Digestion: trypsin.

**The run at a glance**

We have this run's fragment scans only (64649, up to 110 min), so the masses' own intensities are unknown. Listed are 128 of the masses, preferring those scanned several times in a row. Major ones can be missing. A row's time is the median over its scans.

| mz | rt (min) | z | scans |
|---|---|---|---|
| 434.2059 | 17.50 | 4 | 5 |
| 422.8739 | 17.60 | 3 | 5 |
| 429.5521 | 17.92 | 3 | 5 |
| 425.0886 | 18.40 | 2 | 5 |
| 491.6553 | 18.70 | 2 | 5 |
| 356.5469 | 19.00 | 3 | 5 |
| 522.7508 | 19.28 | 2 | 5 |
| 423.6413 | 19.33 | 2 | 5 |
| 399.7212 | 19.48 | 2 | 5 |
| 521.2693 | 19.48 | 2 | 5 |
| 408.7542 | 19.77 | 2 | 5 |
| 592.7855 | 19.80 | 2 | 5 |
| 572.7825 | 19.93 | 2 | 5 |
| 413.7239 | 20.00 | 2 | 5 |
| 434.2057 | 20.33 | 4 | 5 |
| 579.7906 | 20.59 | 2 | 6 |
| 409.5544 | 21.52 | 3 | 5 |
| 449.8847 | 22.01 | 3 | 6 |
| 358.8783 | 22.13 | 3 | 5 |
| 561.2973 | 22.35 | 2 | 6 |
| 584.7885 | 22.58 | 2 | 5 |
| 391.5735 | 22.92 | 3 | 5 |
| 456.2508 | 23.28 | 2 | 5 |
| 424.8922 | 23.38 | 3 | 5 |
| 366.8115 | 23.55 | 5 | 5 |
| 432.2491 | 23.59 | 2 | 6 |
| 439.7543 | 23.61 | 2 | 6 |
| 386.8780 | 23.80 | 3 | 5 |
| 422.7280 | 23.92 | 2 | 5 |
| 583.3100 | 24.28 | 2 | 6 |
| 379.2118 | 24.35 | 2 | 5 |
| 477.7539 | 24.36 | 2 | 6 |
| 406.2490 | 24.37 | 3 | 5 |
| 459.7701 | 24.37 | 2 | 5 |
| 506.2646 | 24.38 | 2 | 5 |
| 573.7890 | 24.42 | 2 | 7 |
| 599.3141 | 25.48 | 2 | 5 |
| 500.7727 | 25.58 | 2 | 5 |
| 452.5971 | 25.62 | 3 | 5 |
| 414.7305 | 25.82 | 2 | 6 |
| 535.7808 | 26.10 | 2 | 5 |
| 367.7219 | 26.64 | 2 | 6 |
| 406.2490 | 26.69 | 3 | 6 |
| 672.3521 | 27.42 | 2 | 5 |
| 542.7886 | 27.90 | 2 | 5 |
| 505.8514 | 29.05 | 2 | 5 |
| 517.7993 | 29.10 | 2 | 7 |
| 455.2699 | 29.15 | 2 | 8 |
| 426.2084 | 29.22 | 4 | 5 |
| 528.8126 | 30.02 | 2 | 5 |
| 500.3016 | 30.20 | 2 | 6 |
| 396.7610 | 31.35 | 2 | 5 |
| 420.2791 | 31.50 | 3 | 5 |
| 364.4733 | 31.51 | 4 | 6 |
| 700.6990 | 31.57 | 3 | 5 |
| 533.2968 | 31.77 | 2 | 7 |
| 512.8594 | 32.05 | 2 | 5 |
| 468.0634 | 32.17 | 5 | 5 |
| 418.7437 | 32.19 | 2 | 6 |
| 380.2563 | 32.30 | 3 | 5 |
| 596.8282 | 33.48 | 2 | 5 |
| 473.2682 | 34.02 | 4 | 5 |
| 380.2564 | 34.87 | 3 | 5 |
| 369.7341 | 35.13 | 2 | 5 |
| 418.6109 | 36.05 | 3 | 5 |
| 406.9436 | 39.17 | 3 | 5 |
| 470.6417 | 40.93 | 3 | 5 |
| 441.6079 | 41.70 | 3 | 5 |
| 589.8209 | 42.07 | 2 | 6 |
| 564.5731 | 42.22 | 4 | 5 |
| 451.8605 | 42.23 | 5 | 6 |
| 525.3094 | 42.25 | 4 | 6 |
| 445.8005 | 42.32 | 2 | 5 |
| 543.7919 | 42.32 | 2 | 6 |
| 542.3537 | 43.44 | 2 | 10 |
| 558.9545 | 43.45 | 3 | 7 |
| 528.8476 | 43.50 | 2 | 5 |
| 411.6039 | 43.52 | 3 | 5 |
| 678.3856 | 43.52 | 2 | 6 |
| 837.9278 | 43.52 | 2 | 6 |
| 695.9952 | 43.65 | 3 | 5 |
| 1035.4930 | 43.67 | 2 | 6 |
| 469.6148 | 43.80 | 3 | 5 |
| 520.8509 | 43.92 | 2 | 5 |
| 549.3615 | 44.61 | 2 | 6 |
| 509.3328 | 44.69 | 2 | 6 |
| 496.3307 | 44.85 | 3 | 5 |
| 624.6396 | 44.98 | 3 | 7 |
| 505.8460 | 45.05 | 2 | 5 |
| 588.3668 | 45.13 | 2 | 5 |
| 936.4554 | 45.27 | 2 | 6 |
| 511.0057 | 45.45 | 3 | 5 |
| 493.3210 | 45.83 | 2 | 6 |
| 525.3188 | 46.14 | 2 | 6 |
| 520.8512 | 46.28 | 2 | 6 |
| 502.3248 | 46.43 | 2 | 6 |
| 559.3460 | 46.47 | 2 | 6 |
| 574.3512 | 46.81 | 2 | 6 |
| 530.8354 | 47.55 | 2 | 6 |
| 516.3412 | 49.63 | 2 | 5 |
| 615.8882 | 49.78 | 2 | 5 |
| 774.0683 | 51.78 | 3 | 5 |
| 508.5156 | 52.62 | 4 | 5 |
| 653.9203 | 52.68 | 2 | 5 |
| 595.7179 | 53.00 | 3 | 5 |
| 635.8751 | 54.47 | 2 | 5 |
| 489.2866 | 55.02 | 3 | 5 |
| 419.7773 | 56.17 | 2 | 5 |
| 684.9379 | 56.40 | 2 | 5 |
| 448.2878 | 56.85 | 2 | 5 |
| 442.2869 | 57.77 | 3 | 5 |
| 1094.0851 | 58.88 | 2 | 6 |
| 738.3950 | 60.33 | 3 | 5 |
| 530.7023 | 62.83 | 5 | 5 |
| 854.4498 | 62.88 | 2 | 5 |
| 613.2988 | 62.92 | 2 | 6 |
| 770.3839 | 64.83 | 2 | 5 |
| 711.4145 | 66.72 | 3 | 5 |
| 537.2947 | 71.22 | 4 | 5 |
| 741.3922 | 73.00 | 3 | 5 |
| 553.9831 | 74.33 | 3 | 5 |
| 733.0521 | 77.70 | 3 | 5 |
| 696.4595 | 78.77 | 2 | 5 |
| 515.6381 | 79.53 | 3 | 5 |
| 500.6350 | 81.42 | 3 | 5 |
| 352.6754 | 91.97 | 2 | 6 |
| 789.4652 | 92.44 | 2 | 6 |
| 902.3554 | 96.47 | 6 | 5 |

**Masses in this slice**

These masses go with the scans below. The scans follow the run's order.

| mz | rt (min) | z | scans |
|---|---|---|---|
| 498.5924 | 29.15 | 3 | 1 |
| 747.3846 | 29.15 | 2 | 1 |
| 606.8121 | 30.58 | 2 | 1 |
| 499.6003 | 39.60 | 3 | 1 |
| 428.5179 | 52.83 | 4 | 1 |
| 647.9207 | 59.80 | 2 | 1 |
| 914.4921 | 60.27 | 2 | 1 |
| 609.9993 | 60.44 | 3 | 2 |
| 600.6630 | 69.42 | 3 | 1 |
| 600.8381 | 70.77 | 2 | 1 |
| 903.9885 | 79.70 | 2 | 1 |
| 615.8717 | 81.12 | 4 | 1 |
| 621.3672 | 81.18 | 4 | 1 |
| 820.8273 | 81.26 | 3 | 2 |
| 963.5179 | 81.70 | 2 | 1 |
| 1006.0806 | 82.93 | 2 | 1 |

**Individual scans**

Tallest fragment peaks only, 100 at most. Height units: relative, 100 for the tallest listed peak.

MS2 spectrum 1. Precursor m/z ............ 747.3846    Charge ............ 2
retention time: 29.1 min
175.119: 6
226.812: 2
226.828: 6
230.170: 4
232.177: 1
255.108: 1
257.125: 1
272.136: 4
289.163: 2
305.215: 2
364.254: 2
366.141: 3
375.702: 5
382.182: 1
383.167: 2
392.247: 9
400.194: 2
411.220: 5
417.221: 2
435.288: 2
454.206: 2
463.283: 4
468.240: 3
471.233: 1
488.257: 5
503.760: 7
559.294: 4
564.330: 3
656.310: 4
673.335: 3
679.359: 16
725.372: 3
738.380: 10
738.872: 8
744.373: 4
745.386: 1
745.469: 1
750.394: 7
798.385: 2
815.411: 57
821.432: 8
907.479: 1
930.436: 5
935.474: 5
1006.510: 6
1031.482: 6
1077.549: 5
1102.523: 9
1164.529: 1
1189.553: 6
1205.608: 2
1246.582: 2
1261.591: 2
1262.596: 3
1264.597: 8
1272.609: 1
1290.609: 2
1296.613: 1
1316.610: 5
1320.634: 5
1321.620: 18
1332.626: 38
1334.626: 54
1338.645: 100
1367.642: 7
Top candidate: [+304.2071]-SATDAANAAQNR (99%)
Explained peaks: 175.119 = y1 | 289.163 = y2 | 417.221 = y3 | 488.257 = y4 | 559.294 = y5 | 673.335 = y6 | 744.373 = y7 | 815.411 = y8 | 930.436 = y9 | 1031.482 = y10 | 1102.523 = y11 | 392.247 = b1 | 463.283 = b2 | 564.330 = b3 | 679.359 = b4 | 750.394 = b5 | 821.432 = b6 | 935.474 = b7 | 1006.510 = b8 | 1077.549 = b9 | 1205.608 = b10 | 272.136 = y2-17 | 400.194 = y3-17 | 471.233 = y4-17 | 656.310 = y6-17 | 798.385 = y8-17 | 364.254 = a1 | 435.288 = a2 | 907.479 = a7 | 738.380 = p-18^2 | 738.872 = p-17^2 | 257.125 = AAN internal | 305.215 = tag ion

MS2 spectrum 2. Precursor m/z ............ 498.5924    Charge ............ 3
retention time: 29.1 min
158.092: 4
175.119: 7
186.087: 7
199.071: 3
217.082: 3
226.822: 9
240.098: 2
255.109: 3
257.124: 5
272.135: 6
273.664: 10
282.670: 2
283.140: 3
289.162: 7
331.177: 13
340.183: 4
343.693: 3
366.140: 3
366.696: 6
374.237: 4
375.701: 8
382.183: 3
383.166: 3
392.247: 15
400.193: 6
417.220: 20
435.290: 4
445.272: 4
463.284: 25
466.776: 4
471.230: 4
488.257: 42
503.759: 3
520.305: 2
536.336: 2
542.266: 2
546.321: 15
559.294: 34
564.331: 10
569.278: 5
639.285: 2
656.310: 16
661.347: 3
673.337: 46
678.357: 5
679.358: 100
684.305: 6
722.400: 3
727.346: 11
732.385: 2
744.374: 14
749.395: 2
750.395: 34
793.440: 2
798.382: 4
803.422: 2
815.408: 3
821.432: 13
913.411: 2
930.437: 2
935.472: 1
The same neutral mass as scan 1, in a different charge state and at about the same time. Shared peaks include scan 1's y2, y3, y4, y5, y6, y7, y8 and y9.
Top candidate: [+304.2071]-SATDAANAAQNR (99%)
Explained peaks: 175.119 = y1 | 289.162 = y2 | 417.220 = y3 | 488.257 = y4 | 559.294 = y5 | 673.337 = y6 | 744.374 = y7 | 815.408 = y8 | 930.437 = y9 | 392.247 = b1 | 463.284 = b2 | 564.331 = b3 | 679.358 = b4 | 750.395 = b5 | 821.432 = b6 | 935.472 = b7 | 158.092 = y1-17 | 272.135 = y2-17 | 400.193 = y3-17 | 471.230 = y4-17 | 542.266 = y5-17 | 656.310 = y6-17 | 727.346 = y7-17 | 798.382 = y8-17 | 913.411 = y9-17 | 445.272 = b2-18 | 546.321 = b3-18 | 661.347 = b4-18 | 732.385 = b5-18 | 803.422 = b6-18 | 435.290 = a2 | 536.336 = a3 | 722.400 = a5 | 793.440 = a6 | 186.087 = AN internal | 199.071 = TD-18 internal | 217.082 = TD internal | 257.124 = AAN internal

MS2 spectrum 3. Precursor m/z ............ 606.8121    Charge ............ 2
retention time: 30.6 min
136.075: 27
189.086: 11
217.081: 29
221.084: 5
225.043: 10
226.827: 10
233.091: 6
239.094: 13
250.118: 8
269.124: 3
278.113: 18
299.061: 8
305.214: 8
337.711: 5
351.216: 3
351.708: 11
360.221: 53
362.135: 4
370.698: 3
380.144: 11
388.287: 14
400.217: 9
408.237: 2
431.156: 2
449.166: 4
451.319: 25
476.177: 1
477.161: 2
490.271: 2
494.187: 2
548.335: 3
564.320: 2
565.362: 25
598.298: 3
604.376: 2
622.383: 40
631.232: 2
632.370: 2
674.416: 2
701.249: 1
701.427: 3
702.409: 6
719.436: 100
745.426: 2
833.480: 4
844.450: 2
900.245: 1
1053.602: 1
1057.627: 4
Top candidate: SEYNPGNK[+304.2071] (99%)
Explained peaks: 451.319 = y1 | 565.362 = y2 | 622.383 = y3 | 719.436 = y4 | 360.221 = y4^2 | 833.480 = y5 | 217.081 = b2 | 380.144 = b3 | 494.187 = b4 | 548.335 = y2-17 | 604.376 = y3-18 | 701.427 = y4-18 | 702.409 = y4-17 | 351.708 = y4-17^2 | 362.135 = b3-18 | 476.177 = b4-18 | 477.161 = b4-17 | 631.232 = b6-17 | 189.086 = a2 | 598.298 = p-17^2 | 250.118 = YN-28 internal | 269.124 = NPG internal | 278.113 = YN internal | 136.075 = immonium Y | 305.214 = tag ion

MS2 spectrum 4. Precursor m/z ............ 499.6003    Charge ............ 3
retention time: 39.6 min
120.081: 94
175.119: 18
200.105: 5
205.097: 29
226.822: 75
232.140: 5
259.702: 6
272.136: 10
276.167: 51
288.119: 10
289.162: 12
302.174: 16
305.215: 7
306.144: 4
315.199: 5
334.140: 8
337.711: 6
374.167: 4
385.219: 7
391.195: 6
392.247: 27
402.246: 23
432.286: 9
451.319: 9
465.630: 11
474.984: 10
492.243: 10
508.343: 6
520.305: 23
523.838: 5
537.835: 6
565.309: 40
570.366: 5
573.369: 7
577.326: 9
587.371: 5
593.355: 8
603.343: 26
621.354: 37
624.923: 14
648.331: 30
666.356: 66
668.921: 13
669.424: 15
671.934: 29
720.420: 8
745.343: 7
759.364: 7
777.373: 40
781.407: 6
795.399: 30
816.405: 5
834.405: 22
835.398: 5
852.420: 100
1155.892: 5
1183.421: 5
Top candidate: [+304.2071]-SQTVEGVTDTR (99%)
Explained peaks: 175.119 = y1 | 276.167 = y2 | 391.195 = y3 | 492.243 = y4 | 648.331 = y6 | 777.373 = y7 | 392.247 = b1 | 520.305 = b2 | 621.354 = b3 | 720.420 = b4 | 374.167 = y3-17 | 759.364 = y7-18 | 603.343 = b3-18 | 593.355 = a3 | 305.215 = tag ion

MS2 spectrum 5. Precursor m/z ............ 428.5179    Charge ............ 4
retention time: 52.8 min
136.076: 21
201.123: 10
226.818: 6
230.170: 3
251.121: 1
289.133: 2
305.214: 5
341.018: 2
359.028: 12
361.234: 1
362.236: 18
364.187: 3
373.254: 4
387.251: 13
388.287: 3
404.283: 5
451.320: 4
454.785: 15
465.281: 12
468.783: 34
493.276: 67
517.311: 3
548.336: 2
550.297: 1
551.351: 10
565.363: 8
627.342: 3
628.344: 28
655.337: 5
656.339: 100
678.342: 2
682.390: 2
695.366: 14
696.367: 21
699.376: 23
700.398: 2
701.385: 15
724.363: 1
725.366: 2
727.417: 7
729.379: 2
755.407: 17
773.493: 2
Top candidate: [+304.2071]-RQLAYPINK[+304.2071] (99%)
Explained peaks: 451.320 = y1 | 565.363 = y2 | 773.493 = b4 | 387.251 = b4^2 | 468.783 = b5^2 | 517.311 = b6^2 | 548.336 = y2-17 | 136.076 = immonium Y | 305.214 = tag ion

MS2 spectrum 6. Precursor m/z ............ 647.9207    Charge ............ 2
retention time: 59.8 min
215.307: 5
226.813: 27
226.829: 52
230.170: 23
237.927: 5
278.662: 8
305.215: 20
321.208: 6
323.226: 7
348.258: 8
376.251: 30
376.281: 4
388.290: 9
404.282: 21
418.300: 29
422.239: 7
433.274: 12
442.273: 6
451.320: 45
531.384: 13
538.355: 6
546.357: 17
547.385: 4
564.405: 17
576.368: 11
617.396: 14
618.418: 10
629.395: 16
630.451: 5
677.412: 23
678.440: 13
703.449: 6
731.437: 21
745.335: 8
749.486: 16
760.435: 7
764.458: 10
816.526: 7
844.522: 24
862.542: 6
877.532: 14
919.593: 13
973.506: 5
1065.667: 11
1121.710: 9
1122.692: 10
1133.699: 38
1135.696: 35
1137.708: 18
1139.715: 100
Top candidate: [+304.2071]-AGLANLK[+304.2071] (85%); or other (15%)
Explained peaks: 451.320 = y1 | 564.405 = y2 | 749.486 = y4 | 919.593 = y6 | 376.251 = b1 | 433.274 = b2 | 546.357 = b3 | 617.396 = b4 | 731.437 = b5 | 844.522 = b6 | 348.258 = a1 | 816.526 = a6 | 305.215 = tag ion

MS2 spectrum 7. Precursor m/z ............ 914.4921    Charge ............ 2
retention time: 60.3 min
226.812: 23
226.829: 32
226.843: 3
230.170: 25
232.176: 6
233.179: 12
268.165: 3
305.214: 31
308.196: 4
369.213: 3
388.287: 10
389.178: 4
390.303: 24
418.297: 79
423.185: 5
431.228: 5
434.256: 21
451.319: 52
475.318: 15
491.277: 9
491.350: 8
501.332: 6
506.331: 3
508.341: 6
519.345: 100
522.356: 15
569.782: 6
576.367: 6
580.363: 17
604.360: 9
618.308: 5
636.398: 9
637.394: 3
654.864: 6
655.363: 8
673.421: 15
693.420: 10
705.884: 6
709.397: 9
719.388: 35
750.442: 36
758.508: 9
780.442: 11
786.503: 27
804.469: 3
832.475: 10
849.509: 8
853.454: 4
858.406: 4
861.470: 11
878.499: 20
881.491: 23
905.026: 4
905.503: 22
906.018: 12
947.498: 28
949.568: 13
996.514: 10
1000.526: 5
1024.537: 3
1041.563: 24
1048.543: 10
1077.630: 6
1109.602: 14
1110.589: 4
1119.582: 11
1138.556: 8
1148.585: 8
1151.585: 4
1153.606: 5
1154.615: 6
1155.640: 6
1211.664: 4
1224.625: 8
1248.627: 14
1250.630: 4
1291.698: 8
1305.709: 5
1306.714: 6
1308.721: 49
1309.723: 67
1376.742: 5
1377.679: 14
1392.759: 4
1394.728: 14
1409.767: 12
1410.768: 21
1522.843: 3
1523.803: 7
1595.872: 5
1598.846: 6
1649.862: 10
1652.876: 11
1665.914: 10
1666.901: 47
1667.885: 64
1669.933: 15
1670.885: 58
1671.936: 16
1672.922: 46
Top candidate: [+304.2071]-EGLDLDTAEEK[+304.2071] (99%)
Explained peaks: 451.319 = y1 | 580.363 = y2 | 709.397 = y3 | 780.442 = y4 | 881.491 = y5 | 996.514 = y6 | 1109.602 = y7 | 1224.625 = y8 | 1394.728 = y10 | 434.256 = b1 | 491.277 = b2 | 604.360 = b3 | 719.388 = b4 | 832.475 = b5 | 947.498 = b6 | 1048.543 = b7 | 1119.582 = b8 | 1248.627 = b9 | 1377.679 = b10 | 576.367 = a3 | 305.214 = tag ion

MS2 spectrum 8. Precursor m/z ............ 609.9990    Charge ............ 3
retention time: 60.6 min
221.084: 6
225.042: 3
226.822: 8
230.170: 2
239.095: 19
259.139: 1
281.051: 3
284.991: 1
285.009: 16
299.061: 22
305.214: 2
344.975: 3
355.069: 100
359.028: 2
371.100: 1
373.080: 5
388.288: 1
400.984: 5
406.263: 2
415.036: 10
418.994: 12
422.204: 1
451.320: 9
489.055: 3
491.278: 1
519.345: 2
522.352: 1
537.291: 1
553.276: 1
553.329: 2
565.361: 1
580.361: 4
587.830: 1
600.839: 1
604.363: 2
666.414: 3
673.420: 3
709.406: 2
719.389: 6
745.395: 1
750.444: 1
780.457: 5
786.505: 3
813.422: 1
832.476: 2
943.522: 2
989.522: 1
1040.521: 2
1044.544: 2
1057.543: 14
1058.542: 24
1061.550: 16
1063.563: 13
The same neutral mass as scan 7, in a different charge state and at about the same time. Recurring here: that scan's b2, b3, b4, b5, y1, y2 and y3.
Top candidate: [+304.2071]-EGLDLDTAEEK[+304.2071] (90%)
Explained peaks: 451.320 = y1 | 580.361 = y2 | 709.406 = y3 | 491.278 = b2 | 604.363 = b3 | 719.389 = b4 | 832.476 = b5 | 406.263 = a1 | 305.214 = tag ion
Apparently also in the isolation window: [+304.2071]-TFLNYTR (2+), giving 553.276 = y4 | 553.329 = b2 | 666.414 = b3 | 780.457 = b4 | 813.422 = y6 | 943.522 = b5

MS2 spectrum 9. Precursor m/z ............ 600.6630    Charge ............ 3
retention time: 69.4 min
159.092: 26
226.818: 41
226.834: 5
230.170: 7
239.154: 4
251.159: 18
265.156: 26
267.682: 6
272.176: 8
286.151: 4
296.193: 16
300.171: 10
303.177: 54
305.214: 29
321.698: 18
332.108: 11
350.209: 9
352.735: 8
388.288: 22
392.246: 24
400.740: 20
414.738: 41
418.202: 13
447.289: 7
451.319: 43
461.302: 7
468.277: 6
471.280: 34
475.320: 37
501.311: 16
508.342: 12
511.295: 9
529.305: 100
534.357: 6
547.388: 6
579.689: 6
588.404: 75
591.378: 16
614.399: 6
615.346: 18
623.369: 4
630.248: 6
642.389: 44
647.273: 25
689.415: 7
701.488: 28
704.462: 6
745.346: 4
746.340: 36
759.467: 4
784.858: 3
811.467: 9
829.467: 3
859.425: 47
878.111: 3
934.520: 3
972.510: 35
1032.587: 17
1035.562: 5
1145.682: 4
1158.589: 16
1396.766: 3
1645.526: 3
Top candidate: [+304.2071]-SHIWLLVNDDQR (99%)
Explained peaks: 303.177 = y2 | 418.202 = y3 | 647.273 = y5 | 746.340 = y6 | 859.425 = y7 | 972.510 = y8 | 1158.589 = y9 | 392.246 = b1 | 529.305 = b2 | 265.156 = b2^2 | 642.389 = b3 | 321.698 = b3^2 | 414.738 = b4^2 | 471.280 = b5^2 | 286.151 = y2-17 | 630.248 = y5-17 | 511.295 = b2-18 | 501.311 = a2 | 614.399 = a3 | 272.176 = IW-28 internal | 300.171 = IW internal | 159.092 = immonium W | 305.214 = tag ion

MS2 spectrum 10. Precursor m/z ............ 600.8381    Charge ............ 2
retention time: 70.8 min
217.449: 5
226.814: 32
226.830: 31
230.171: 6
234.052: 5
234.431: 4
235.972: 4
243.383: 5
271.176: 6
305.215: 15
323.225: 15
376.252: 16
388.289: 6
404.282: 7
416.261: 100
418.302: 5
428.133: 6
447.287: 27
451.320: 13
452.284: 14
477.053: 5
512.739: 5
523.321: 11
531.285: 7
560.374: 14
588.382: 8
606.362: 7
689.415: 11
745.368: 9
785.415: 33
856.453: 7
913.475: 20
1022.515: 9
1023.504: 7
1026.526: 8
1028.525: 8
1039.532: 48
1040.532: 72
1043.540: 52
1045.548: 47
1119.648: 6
Top candidate: [+304.2071]-FAFN[+0.9840]AGIR (99%)
Explained peaks: 416.261 = y4 | 531.285 = y5 | 452.284 = b1 | 523.321 = b2 | 785.415 = b4 | 856.453 = b5 | 913.475 = b6 | 271.176 = y2-17 | 305.215 = tag ion

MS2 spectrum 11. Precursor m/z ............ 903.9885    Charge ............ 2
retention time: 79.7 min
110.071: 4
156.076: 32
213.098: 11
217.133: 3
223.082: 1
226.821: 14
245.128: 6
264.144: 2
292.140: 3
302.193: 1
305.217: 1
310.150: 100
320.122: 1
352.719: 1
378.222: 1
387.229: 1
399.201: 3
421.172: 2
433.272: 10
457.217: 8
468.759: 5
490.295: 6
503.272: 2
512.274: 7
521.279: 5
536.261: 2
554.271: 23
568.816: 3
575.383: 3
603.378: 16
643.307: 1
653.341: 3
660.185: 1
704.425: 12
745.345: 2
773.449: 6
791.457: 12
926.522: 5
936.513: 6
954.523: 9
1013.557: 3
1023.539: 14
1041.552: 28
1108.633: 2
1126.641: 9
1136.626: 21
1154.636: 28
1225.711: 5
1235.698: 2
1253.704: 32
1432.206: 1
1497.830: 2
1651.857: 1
Top candidate: [+304.2071]-QGITSYSLVPFPGH (99%)
Explained peaks: 156.076 = y1 | 213.098 = y2 | 310.150 = y3 | 457.217 = y4 | 554.271 = y5 | 653.341 = y6 | 433.272 = b1 | 490.295 = b2 | 603.378 = b3 | 704.425 = b4 | 791.457 = b5 | 954.523 = b6 | 1041.552 = b7 | 1154.636 = b8 | 1253.704 = b9 | 1497.830 = b11 | 292.140 = y3-18 | 773.449 = b5-18 | 936.513 = b6-18 | 1023.539 = b7-18 | 1136.626 = b8-18 | 1235.698 = b9-18 | 575.383 = a3 | 926.522 = a6 | 1013.557 = a7 | 1126.641 = a8 | 1225.711 = a9 | 217.133 = PF-28 internal | 245.128 = PF internal | 399.201 = PFPG internal | 110.071 = immonium H | 305.217 = tag ion

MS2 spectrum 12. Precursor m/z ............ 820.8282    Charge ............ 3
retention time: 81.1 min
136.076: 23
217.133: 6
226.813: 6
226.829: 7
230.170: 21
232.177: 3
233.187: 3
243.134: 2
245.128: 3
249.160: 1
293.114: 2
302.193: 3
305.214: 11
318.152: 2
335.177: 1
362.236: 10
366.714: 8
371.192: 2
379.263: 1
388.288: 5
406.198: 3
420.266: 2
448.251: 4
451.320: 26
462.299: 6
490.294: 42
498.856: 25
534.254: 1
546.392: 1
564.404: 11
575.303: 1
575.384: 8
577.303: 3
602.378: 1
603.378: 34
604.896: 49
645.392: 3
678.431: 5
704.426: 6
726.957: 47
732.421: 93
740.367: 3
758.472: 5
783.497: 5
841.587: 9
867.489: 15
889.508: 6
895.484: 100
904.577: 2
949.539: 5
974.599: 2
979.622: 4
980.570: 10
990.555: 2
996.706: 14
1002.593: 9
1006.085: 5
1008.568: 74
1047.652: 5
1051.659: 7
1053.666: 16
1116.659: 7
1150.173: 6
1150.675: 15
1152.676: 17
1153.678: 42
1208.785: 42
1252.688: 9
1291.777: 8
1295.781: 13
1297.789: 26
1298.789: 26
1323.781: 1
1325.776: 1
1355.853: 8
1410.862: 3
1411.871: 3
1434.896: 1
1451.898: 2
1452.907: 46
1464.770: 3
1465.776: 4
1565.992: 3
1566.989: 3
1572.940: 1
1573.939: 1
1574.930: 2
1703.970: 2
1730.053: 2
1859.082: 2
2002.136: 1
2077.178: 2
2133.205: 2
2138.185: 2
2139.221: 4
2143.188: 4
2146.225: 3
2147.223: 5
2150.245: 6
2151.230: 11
Top candidate: [+304.2071]-GQIEYIPFPDK[+304.2071]LK[+304.2071] (99%)
Explained peaks: 451.320 = y1 | 564.404 = y2 | 996.706 = y3 | 498.856 = y3^2 | 1208.785 = y5 | 604.896 = y5^2 | 1355.853 = y6 | 678.431 = y6^2 | 1452.907 = y7 | 726.957 = y7^2 | 1565.992 = y8 | 783.497 = y8^2 | 362.236 = b1 | 490.294 = b2 | 603.378 = b3 | 732.421 = b4 | 895.484 = b5 | 1008.568 = b6 | 1252.688 = b8 | 1464.770 = b10 | 546.392 = y2-18 | 1434.896 = y7-18 | 990.555 = b6-18 | 462.299 = a2 | 575.384 = a3 | 704.426 = a4 | 867.489 = a5 | 980.570 = a6 | 217.133 = PF-28 internal | 243.134 = IE internal | 245.128 = PF internal | 293.114 = EY internal | 371.192 = QIE internal | 406.198 = IEY internal | 534.254 = QIEY internal | 645.392 = PDK[+304.2071] internal | 758.472 = PDK[+304.2071]L internal | 889.508 = PFPDK[+304.2071] internal | 1002.593 = PFPDK[+304.2071]L internal | 136.076 = immonium Y | 305.214 = tag ion | 1465.776 = b10+i | 1566.989 = y8+i

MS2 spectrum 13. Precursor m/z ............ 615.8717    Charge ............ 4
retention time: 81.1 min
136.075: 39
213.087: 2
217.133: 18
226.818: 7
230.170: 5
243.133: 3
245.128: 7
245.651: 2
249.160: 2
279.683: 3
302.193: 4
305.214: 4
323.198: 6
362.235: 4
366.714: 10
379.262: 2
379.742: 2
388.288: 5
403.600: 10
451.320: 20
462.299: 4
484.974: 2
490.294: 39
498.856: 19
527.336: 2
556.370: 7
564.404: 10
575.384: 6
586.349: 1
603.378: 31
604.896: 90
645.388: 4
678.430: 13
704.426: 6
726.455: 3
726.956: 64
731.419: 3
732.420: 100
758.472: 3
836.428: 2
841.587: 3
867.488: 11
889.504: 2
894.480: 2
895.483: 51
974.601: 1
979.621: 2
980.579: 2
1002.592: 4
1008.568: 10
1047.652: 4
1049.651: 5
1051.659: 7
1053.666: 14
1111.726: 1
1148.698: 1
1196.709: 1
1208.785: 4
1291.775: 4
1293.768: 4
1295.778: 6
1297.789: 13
Same neutral mass as scan 12, in a different charge state and at about the same time. Shared peaks include scan 12's b6, y1, y2, y3^2, y5, y5^2, y6^2 and y7^2.
Top candidate: [+304.2071]-GQIEYIPFPDK[+304.2071]LK[+304.2071] (99%)
Explained peaks: 451.320 = y1 | 564.404 = y2 | 498.856 = y3^2 | 1111.726 = y4 | 556.370 = y4^2 | 1208.785 = y5 | 604.896 = y5^2 | 403.600 = y5^3 | 678.430 = y6^2 | 726.956 = y7^2 | 484.974 = y7^3 | 362.235 = b1 | 490.294 = b2 | 603.378 = b3 | 732.420 = b4 | 895.483 = b5 | 1008.568 = b6 | 586.349 = b3-17 | 462.299 = a2 | 575.384 = a3 | 704.426 = a4 | 867.488 = a5 | 980.579 = a6 | 213.087 = PD internal | 217.133 = PF-28 internal | 243.133 = IE internal | 245.128 = PF internal | 645.388 = PDK[+304.2071] internal | 758.472 = PDK[+304.2071]L internal | 889.504 = PFPDK[+304.2071] internal | 1002.592 = PFPDK[+304.2071]L internal | 136.075 = immonium Y | 305.214 = tag ion

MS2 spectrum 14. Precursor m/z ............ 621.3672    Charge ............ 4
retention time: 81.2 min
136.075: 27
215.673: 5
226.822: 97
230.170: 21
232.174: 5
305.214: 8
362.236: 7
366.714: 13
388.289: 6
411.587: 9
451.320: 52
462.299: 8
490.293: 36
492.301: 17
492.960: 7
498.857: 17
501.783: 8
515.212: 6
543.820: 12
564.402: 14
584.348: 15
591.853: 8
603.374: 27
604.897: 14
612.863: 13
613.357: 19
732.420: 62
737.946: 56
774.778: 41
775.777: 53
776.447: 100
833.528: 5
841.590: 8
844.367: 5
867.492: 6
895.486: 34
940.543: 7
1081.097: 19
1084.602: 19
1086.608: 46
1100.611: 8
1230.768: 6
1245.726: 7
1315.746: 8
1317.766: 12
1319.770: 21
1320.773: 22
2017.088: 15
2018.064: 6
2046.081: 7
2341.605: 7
Relative to scan 12, this peptide measures about 21.98 Da heavier. The peaks in common include that scan's b1, b2, b3, b4, b5, y1, y2 and y3^2. Shifted by that mass, divided by the ion's charge: that scan's y5 to 1230.768, y7^2 to 737.946.
Top candidate: [+304.2071]-GQIEYIPFPDK[+304.2071]LK[+304.2071] with a sodium ion in place of a proton (+21.982 Da); the site is not settled (90%)
Explained peaks: 451.320 = y1 | 564.402 = y2 | 498.857 = y3^2 | 1230.768 = y5 | 737.946 = y7^2 | 492.301 = y7^3 | 584.348 = y9^3 | 940.543 = y10^2 | 362.236 = b1 | 490.293 = b2 | 603.374 = b3 | 732.420 = b4 | 895.486 = b5 | 462.299 = a2 | 867.492 = a5 | 136.075 = immonium Y | 305.214 = tag ion

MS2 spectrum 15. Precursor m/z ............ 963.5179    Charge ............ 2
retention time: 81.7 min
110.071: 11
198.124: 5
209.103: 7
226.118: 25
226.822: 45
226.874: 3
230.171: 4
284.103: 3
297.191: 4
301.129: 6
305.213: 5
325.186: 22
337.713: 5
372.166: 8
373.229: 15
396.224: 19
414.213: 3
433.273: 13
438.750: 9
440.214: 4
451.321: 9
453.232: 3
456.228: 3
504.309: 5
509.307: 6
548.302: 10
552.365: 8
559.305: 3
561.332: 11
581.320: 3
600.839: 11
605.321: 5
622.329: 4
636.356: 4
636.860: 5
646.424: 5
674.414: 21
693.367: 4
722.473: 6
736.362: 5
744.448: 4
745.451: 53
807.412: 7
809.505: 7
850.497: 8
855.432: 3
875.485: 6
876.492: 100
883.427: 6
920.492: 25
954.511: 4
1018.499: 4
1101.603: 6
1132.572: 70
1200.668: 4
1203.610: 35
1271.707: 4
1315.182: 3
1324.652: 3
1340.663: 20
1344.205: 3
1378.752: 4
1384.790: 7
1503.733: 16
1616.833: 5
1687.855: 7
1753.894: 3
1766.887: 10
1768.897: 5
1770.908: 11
Top candidate: unknown

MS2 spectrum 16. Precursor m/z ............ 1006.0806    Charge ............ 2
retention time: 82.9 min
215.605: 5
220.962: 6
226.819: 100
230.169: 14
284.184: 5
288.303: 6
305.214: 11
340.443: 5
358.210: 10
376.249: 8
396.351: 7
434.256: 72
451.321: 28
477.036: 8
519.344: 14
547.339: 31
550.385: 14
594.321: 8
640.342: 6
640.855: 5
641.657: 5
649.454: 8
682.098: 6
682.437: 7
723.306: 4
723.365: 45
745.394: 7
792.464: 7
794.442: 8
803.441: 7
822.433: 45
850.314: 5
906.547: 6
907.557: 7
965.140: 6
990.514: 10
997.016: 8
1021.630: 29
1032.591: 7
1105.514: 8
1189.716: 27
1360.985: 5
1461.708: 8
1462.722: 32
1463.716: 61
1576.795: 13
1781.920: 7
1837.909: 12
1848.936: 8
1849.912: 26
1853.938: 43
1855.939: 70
Top candidate: [+304.2071]-ASMEVPAPFAGVVK[+304.2071] (99%)
Explained peaks: 451.321 = y1 | 550.385 = y2 | 649.454 = y3 | 1021.630 = y7 | 1189.716 = y9 | 376.249 = b1 | 594.321 = b3 | 723.365 = b4 | 822.433 = b5 | 990.514 = b7 | 907.557 = y6-17 | 305.214 = tag ion

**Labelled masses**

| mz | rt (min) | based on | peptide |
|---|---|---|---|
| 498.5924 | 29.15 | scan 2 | [+304.2071]-SATDAANAAQNR |
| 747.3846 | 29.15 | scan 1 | [+304.2071]-SATDAANAAQNR |
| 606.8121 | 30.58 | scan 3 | SEYNPGNK[+304.2071] |
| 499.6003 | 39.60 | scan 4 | [+304.2071]-SQTVEGVTDTR |
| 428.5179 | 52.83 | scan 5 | [+304.2071]-RQLAYPINK[+304.2071] |
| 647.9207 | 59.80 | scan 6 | [+304.2071]-AGLANLK[+304.2071] |
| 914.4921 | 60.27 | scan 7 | [+304.2071]-EGLDLDTAEEK[+304.2071] |
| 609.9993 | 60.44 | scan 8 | [+304.2071]-EGLDLDTAEEK[+304.2071] |
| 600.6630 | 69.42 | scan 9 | [+304.2071]-SHIWLLVNDDQR |
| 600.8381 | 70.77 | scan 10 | [+304.2071]-FAFN[+0.9840]AGIR |
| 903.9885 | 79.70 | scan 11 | [+304.2071]-QGITSYSLVPFPGH |
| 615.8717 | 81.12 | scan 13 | [+304.2071]-GQIEYIPFPDK[+304.2071]LK[+304.2071] |
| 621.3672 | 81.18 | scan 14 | [+304.2071]-GQIEYIPFPDK[+304.2071]LK[+304.2071] + a sodium ion in place of a proton (+21.982 Da) (site open) |
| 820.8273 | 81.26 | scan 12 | [+304.2071]-GQIEYIPFPDK[+304.2071]LK[+304.2071] |
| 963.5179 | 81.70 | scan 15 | no label |
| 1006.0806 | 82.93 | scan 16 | [+304.2071]-ASMEVPAPFAGVVK[+304.2071] |